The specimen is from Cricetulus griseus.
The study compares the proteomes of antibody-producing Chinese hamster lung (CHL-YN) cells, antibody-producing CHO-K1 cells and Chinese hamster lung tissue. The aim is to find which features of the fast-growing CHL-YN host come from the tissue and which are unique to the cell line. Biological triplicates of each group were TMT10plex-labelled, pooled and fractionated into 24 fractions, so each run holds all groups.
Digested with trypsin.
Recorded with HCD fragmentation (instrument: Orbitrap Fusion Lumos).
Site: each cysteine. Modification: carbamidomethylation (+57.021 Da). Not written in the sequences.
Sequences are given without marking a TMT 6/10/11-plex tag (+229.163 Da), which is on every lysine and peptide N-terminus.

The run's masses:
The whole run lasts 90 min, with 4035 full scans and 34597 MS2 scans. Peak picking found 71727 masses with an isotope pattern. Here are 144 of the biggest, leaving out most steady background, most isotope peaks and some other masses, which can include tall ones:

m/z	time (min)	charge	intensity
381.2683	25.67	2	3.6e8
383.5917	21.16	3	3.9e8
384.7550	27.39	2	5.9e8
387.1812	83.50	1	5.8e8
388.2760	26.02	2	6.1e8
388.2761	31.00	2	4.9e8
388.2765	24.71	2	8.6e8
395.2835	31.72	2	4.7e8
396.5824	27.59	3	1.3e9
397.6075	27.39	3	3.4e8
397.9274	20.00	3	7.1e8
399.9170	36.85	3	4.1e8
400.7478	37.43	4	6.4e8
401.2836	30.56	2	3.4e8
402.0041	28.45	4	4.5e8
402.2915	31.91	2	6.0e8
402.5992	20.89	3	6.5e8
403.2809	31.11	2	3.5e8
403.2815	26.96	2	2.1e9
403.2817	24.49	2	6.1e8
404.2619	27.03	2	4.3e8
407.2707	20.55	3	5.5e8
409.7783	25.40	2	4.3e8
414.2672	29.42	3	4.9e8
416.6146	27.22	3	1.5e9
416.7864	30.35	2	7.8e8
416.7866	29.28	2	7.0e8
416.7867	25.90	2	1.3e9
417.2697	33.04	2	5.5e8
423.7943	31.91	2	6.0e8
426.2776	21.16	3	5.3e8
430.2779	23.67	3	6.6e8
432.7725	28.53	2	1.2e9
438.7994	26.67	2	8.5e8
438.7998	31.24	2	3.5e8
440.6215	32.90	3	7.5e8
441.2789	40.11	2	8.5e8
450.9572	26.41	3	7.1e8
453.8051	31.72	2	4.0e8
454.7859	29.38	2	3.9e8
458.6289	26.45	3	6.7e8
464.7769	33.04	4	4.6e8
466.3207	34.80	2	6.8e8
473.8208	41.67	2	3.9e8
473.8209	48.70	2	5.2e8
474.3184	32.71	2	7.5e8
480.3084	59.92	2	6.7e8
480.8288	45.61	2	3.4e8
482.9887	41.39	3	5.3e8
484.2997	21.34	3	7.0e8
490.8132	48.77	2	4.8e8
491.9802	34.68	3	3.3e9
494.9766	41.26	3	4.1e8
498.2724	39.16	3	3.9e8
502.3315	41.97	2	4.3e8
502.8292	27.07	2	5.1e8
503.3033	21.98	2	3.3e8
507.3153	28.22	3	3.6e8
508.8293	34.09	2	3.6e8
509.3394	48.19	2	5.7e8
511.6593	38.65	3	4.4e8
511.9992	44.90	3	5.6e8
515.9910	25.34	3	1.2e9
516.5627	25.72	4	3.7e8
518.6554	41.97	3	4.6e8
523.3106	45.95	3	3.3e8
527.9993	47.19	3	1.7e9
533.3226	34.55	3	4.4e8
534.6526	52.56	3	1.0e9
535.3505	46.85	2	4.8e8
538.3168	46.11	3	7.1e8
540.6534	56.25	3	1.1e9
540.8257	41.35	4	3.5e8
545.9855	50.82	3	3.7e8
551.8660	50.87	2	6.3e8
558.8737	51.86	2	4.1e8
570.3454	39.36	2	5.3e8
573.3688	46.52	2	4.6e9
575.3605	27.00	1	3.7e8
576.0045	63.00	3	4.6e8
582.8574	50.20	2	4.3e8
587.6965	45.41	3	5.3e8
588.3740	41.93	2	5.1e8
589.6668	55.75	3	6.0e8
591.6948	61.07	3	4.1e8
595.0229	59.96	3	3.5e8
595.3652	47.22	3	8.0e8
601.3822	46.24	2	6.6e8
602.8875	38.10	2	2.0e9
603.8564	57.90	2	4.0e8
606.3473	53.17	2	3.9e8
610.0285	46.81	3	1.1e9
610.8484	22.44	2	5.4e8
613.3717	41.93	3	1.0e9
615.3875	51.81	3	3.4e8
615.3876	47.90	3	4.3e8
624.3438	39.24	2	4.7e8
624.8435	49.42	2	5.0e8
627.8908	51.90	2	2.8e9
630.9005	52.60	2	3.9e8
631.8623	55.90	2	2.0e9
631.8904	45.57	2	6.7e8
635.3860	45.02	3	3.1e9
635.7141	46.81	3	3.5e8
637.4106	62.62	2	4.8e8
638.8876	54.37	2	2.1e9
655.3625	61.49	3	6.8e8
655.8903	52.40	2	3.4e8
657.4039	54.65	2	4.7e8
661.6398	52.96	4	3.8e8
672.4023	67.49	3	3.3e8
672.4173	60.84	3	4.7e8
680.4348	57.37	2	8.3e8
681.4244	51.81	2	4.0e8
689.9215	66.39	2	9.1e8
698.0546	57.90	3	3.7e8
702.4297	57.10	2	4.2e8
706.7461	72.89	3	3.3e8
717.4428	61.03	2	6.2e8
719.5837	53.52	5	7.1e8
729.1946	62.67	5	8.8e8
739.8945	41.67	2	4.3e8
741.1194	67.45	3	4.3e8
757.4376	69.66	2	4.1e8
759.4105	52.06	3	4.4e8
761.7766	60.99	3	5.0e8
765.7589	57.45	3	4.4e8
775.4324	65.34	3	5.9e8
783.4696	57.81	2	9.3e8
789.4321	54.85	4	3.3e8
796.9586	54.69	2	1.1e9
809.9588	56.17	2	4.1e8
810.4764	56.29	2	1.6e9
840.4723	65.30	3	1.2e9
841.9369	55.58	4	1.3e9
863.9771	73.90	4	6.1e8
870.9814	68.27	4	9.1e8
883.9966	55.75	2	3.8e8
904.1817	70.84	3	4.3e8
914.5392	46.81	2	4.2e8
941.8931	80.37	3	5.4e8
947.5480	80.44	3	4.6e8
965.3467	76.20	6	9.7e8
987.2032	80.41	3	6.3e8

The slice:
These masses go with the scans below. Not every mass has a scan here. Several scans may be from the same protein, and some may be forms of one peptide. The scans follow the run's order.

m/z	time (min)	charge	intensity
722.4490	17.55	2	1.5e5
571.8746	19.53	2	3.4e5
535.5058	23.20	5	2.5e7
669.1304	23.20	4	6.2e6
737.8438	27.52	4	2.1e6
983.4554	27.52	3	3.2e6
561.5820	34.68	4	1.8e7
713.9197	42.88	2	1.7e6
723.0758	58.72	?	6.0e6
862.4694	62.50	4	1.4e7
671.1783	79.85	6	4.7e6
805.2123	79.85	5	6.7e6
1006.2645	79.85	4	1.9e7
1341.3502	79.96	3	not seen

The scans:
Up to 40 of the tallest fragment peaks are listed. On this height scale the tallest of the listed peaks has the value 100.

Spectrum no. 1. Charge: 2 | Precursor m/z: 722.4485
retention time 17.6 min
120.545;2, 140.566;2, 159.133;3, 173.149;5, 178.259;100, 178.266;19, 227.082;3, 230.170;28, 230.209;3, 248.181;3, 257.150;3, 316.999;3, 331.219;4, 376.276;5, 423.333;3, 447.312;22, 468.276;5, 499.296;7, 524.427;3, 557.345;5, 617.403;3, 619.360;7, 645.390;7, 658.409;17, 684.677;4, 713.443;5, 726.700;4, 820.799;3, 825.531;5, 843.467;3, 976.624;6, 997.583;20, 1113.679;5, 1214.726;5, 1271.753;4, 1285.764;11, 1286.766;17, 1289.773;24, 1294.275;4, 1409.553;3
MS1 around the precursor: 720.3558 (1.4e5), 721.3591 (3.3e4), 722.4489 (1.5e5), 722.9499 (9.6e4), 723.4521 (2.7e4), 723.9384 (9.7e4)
Leading candidate: THKGDAK (99%)
Matched peaks: tag ion = 230.170, b1 = 331.219, y1 = 376.276, y2 = 447.312, b2 = 468.276, b5^2+ = 499.296, y6^2+ = 557.345, y4 = 619.360, precursor-18^2+ = 713.443, b3 = 825.531, y5 = 976.624, b5 = 997.583, y6 = 1113.679

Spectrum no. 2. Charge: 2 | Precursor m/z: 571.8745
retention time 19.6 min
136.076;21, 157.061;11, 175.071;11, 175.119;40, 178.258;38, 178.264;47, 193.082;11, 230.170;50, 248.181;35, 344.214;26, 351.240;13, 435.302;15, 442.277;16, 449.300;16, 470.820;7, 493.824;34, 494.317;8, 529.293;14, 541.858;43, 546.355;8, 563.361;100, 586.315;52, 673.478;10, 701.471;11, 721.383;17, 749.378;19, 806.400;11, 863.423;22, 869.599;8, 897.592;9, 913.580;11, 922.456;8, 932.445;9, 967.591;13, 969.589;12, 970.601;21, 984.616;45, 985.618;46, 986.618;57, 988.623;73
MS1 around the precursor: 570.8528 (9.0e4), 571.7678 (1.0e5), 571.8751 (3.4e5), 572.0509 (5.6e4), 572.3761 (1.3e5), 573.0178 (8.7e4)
Leading candidate: no confident match

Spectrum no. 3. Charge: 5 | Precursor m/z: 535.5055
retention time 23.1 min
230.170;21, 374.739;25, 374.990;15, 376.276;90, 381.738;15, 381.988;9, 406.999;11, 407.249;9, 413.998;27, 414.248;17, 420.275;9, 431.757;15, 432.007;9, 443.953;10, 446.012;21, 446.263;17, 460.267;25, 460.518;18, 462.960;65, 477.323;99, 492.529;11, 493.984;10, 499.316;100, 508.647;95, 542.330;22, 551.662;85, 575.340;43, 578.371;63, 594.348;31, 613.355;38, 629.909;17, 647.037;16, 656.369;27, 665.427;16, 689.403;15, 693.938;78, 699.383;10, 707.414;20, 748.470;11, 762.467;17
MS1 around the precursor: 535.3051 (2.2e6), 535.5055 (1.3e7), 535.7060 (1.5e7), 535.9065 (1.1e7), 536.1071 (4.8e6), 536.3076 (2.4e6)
Leading candidate: KKGQEAGHEAGGEETTK (99%)
Matched peaks: tag ion = 230.170, y1 = 376.276, b5^3+ = 420.275, b6^3+ = 443.953, b7^3+ = 462.960, y2 = 477.323, b8^3+ = 508.647, b9^3+ = 551.662, b10^3+ = 575.340, y3 = 578.371, b11^3+ = 594.348, b12^3+ = 613.355, b5^2+ = 629.909, b13^3+ = 656.369, b6^2+ = 665.427, y4-18 = 689.403, b7^2+ = 693.938, b14^3+ = 699.383, y4 = 707.414, b8^2+ = 762.467

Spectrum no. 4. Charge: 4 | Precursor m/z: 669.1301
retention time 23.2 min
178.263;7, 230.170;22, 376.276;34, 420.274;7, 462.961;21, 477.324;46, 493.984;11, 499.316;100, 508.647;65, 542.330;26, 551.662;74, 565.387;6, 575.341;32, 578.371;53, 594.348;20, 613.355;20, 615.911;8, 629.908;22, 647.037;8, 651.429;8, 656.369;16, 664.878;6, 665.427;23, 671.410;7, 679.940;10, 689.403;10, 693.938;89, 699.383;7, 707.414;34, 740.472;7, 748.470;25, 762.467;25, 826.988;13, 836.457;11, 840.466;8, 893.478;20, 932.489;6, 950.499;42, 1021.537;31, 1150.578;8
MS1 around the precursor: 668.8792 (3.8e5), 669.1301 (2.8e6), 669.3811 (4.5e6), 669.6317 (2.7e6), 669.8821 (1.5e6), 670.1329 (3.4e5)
The same neutral mass as scan 3, at another charge and at about the same time. Shared peaks include that scan's b11^3+, b12^3+, b13^3+, b14^3+, y1, y2, y3 and y4.
Leading candidate: KKGQEAGHEAGGEETTK (99%)
Matched peaks: tag ion = 230.170, y1 = 376.276, b5^3+ = 420.274, b7^3+ = 462.961, y2 = 477.324, b8^3+ = 508.647, b9^3+ = 551.662, b4^2+ = 565.387, b10^3+ = 575.341, y3 = 578.371, b11^3+ = 594.348, b12^3+ = 613.355, b5^2+ = 629.908, b13^3+ = 656.369, precursor-17^4+ = 664.878, b6^2+ = 665.427, y4-18 = 689.403, b7^2+ = 693.938, b14^3+ = 699.383, y4 = 707.414, b8^2+ = 762.467, b9^2+ = 826.988, y5 = 836.457, y6 = 893.478, y7-18 = 932.489, y7 = 950.499, y8 = 1021.537, y9 = 1150.578

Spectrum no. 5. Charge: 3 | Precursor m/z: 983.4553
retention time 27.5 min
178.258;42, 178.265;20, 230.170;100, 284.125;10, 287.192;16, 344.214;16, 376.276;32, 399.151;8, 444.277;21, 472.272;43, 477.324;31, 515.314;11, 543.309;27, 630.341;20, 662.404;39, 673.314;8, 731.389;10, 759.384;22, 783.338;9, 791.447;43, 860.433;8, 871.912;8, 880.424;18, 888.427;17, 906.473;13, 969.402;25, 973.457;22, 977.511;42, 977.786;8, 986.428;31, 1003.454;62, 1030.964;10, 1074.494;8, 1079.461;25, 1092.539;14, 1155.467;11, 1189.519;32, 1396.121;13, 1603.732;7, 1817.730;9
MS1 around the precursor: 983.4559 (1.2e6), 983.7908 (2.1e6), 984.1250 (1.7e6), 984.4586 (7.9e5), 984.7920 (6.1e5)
Leading candidate: GGQASEEDADRNGGPGEDADEGQTK (99%)
Matched peaks: tag ion = 230.170, internal PGE = 284.125, b1 = 287.192, b2 = 344.214, y1 = 376.276, internal PGED = 399.151, a3 = 444.277, b3 = 472.272, y2 = 477.324, a4 = 515.314, b4 = 543.309, b5 = 630.341, y4 = 662.404, b11^2+ = 673.314, a6 = 731.389, b6 = 759.384, y5 = 791.447, a7 = 860.433, y15-17^2+ = 871.912, y15^2+ = 880.424, b7 = 888.427, y6 = 906.473, y17^2+ = 973.457, y7 = 977.511, precursor-17^3+ = 977.786, b18^2+ = 986.428, b8 = 1003.454, y18^2+ = 1030.964, b9 = 1074.494, b20^2+ = 1079.461, y8 = 1092.539, b10 = 1189.519, y14 = 1603.732

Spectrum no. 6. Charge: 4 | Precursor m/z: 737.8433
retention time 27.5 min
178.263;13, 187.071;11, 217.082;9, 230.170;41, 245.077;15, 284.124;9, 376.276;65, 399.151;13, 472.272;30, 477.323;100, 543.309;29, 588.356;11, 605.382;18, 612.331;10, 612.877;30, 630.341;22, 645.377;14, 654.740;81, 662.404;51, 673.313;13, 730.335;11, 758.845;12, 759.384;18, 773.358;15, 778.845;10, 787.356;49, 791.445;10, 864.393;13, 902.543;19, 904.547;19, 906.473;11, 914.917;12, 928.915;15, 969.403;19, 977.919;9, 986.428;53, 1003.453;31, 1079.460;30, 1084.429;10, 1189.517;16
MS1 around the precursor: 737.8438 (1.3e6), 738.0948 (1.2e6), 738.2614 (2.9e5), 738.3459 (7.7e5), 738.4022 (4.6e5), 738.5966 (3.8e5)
The same neutral mass as scan 5, at another charge and at about the same time. The peaks in common include scan 5's b11^2+, b18^2+, b20^2+, y1, y2, y4, y5 and y6.
Leading candidate: GGQASEEDADRNGGPGEDADEGQTK (99%)
Matched peaks: internal DA = 187.071, internal SE = 217.082, tag ion = 230.170, internal ED = 245.077, internal PGE = 284.124, y1 = 376.276, internal PGED = 399.151, b3 = 472.272, y2 = 477.323, b4 = 543.309, y3-17 = 588.356, y3 = 605.382, b5-18 = 612.331, b5 = 630.341, y4-17 = 645.377, y4 = 662.404, b11^2+ = 673.313, b12^2+ = 730.335, b13^2+ = 758.845, b6 = 759.384, b14-17^2+ = 778.845, b14^2+ = 787.356, y5 = 791.445, b16^2+ = 864.393, y6 = 906.473, b17^2+ = 928.915, b18-17^2+ = 977.919, b18^2+ = 986.428, b8 = 1003.453, b20^2+ = 1079.460, b10 = 1189.517

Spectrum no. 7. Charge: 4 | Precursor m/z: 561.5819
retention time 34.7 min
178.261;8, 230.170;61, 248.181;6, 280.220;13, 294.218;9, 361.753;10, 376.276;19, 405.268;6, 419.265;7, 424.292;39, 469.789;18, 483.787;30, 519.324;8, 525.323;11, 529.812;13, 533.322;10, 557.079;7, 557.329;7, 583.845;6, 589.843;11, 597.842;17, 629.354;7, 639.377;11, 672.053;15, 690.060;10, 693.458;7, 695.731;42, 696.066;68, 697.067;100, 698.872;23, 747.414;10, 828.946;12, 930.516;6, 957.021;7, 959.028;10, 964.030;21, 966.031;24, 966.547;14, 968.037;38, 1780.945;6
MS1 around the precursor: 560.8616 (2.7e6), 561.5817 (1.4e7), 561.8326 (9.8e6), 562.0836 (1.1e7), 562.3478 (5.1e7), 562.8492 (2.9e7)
Leading candidate: KYSEVESDNKK (99%)
Matched peaks: tag ion = 230.170, b1^2+ = 294.218, y1 = 376.276, b3^2+ = 419.265, y3^2+ = 424.292, b4^2+ = 483.787, y5^2+ = 525.323, b5^2+ = 533.322, precursor-18^4+ = 557.079, precursor-17^4+ = 557.329, y6^2+ = 589.843, b6^2+ = 597.842, y7^2+ = 639.377, b8^2+ = 698.872, y9^2+ = 747.414, y10^2+ = 828.946

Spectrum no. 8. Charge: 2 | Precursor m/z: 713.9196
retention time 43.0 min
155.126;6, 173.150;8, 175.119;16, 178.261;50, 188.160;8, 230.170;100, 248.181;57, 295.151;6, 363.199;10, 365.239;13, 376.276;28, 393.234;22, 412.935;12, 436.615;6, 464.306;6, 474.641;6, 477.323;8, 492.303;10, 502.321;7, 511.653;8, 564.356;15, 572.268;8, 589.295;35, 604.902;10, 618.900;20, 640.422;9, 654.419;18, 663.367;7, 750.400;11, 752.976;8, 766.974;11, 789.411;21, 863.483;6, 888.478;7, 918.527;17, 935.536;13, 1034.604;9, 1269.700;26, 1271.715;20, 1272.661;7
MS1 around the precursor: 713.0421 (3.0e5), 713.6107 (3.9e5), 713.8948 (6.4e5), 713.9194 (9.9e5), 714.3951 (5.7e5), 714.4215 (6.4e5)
Leading candidate: YVGNSISTK (99%)
Matched peaks: tag ion = 230.170, a1 = 365.239, y1 = 376.276, b1 = 393.234, a2 = 464.306, y2 = 477.323, b2 = 492.303, y3 = 564.356, b4 = 663.367, b5 = 750.400, b6 = 863.483, y7 = 935.536, y8 = 1034.604

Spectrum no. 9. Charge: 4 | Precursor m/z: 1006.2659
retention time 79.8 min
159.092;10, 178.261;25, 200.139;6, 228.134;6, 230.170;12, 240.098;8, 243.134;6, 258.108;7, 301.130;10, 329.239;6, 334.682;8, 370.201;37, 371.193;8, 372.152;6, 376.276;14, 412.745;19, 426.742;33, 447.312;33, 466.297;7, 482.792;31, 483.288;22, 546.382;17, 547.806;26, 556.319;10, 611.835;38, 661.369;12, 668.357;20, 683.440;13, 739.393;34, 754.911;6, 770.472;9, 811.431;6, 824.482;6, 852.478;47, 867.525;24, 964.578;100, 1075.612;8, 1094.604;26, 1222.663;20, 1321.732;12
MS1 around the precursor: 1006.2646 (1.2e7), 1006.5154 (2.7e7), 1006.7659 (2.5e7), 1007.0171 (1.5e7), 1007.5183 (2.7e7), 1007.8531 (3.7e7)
Leading candidate: VHSDAILEQVWNIFSEASSSEQDQQPPSHVAK (99%)
Matched peaks: immonium W = 159.092, internal QV-28 = 200.139, internal QV = 228.134, tag ion = 230.170, internal EQ-18 = 240.098, internal LE = 243.134, internal EQ = 258.108, internal WN = 301.130, b1 = 329.239, b4^2+ = 334.682, b5^2+ = 370.201, internal LEQ = 371.193, internal QDQ = 372.152, y1 = 376.276, b6^2+ = 426.742, y2 = 447.312, b2 = 466.297, y7^2+ = 482.792, b7^2+ = 483.288, y3 = 546.382, b8^2+ = 547.806, b9^2+ = 611.835, b10^2+ = 661.369, b4 = 668.357, y4 = 683.440, b5 = 739.393, y5 = 770.472, b12^2+ = 811.431, a6 = 824.482, b6 = 852.478, y6 = 867.525, y7 = 964.578, y8-17 = 1075.612, b8 = 1094.604, b9 = 1222.663, b10 = 1321.732

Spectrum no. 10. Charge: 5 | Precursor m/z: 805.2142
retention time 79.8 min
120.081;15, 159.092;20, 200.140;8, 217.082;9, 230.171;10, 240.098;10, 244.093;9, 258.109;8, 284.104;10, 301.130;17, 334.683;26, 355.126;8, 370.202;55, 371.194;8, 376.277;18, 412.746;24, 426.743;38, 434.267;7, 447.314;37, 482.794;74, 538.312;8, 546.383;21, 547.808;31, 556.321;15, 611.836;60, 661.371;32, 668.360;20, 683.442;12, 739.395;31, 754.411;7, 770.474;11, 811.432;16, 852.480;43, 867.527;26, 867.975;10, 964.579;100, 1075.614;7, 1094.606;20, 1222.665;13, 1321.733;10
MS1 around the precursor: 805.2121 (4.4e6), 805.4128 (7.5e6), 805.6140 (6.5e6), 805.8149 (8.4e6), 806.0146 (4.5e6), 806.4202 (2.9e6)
Same neutral mass as scan 9, in a different charge state and at about the same time. The peaks in common include that scan's y1, y2, y3, y4, y5, y6, y7 and y7^2+.
Leading candidate: VHSDAILEQVWNIFSEASSSEQDQQPPSHVAK (99%)
Matched peaks: immonium F = 120.081, immonium W = 159.092, internal SE = 217.082, tag ion = 230.171, internal EQ-18 = 240.098, internal QD = 244.093, internal EQ = 258.109, internal WN = 301.130, b4^2+ = 334.683, b5^2+ = 370.202, internal LEQ = 371.194, y1 = 376.277, b6^2+ = 426.743, y6^2+ = 434.267, y2 = 447.314, y7^2+ = 482.794, y8-17^2+ = 538.312, y3 = 546.383, b8^2+ = 547.808, b9^2+ = 611.836, b10^2+ = 661.371, b4 = 668.360, y4 = 683.442, b5 = 739.395, b11^2+ = 754.411, y5 = 770.474, b12^2+ = 811.432, b6 = 852.480, y6 = 867.527, b13^2+ = 867.975, y7 = 964.579, y8-17 = 1075.614, b8 = 1094.606, b9 = 1222.665, b10 = 1321.733

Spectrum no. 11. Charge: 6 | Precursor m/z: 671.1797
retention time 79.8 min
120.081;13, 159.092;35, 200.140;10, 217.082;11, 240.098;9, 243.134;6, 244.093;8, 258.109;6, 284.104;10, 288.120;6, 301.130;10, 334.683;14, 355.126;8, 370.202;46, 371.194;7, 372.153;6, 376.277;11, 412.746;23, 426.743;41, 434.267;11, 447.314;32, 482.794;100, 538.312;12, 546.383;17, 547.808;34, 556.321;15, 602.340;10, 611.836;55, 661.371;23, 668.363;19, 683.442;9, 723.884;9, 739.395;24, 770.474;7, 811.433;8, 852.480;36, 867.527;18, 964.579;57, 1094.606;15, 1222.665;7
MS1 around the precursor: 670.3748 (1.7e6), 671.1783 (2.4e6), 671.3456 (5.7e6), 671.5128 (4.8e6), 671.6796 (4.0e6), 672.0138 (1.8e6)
The same neutral mass as scan 9, in a different charge state and at about the same time. Shared peaks include that scan's y1, y2, y3, y4, y5, y6, y7 and y7^2+.
Leading candidate: VHSDAILEQVWNIFSEASSSEQDQQPPSHVAK (90%)
Matched peaks: immonium F = 120.081, immonium W = 159.092, internal SE = 217.082, internal EQ-18 = 240.098, internal LE = 243.134, internal QD = 244.093, internal EQ = 258.109, internal SEA = 288.120, internal WN = 301.130, b4^2+ = 334.683, b5^2+ = 370.202, internal LEQ = 371.194, internal QDQ = 372.153, y1 = 376.277, b6^2+ = 426.743, y6^2+ = 434.267, y2 = 447.314, y7^2+ = 482.794, y8-17^2+ = 538.312, y3 = 546.383, b8^2+ = 547.808, y9-17^2+ = 602.340, b9^2+ = 611.836, b10^2+ = 661.371, b4 = 668.363, y4 = 683.442, y11-17^2+ = 723.884, b5 = 739.395, y5 = 770.474, b12^2+ = 811.433, b6 = 852.480, y6 = 867.527, y7 = 964.579, b8 = 1094.606, b9 = 1222.665

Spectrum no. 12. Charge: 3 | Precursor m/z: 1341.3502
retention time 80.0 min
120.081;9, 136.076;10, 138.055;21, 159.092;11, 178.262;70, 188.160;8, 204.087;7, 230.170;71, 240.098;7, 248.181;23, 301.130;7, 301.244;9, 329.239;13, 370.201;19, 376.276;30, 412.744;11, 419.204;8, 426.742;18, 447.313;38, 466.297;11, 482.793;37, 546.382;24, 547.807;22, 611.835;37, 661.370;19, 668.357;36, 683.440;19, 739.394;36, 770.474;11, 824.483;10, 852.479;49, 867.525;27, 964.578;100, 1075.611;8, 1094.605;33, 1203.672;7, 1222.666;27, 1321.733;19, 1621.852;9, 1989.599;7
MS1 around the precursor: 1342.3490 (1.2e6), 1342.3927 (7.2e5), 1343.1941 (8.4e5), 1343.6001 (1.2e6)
The same neutral mass as scan 9, in a different charge state and at about the same time. The peaks in common include that scan's y1, y2, y3, y4, y5, y6, y7 and y7^2+.
Leading candidate: VHSDAILEQVWNIFSEASSSEQDQQPPSHVAK (99%)
Matched peaks: immonium F = 120.081, immonium W = 159.092, tag ion = 230.170, internal WN = 301.130, a1 = 301.244, b1 = 329.239, b5^2+ = 370.201, y1 = 376.276, internal PPSH = 419.204, b6^2+ = 426.742, y2 = 447.313, b2 = 466.297, y7^2+ = 482.793, y3 = 546.382, b8^2+ = 547.807, b9^2+ = 611.835, b10^2+ = 661.370, b4 = 668.357, y4 = 683.440, b5 = 739.394, y5 = 770.474, a6 = 824.483, b6 = 852.479, y6 = 867.525, y7 = 964.578, y8-17 = 1075.611, b8 = 1094.605, y9-17 = 1203.672, b9 = 1222.666, b10 = 1321.733, b12 = 1621.852

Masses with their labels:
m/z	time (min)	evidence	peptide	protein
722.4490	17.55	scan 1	THKGDAK	Lyar
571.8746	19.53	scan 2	unknown	-
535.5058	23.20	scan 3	KKGQEAGHEAGGEETTK	Lyar
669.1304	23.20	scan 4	KKGQEAGHEAGGEETTK	Lyar
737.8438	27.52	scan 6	GGQASEEDADRNGGPGEDADEGQTK	Lyar
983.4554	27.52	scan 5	GGQASEEDADRNGGPGEDADEGQTK	Lyar
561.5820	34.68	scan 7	KYSEVESDNKK	Lyar
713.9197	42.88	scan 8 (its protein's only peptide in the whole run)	YVGNSISTK	Epb42 (rests on one peptide)
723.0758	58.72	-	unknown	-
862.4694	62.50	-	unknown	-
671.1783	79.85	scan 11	VHSDAILEQVWNIFSEASSSEQDQQPPSHVAK	Lyar
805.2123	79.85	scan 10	VHSDAILEQVWNIFSEASSSEQDQQPPSHVAK	Lyar
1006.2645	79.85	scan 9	VHSDAILEQVWNIFSEASSSEQDQQPPSHVAK	Lyar
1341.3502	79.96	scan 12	VHSDAILEQVWNIFSEASSSEQDQQPPSHVAK	Lyar

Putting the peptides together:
- Scans 1, 3, 4, 5, 6, 7, 9, 10, 11 and 12: 5 peptides of Cell growth-regulating nucleolar protein (Lyar, G3GWE6). These scans cover residues 67-73, 124-155, 215-231, 243-267 and 277-287 of its 382 residues.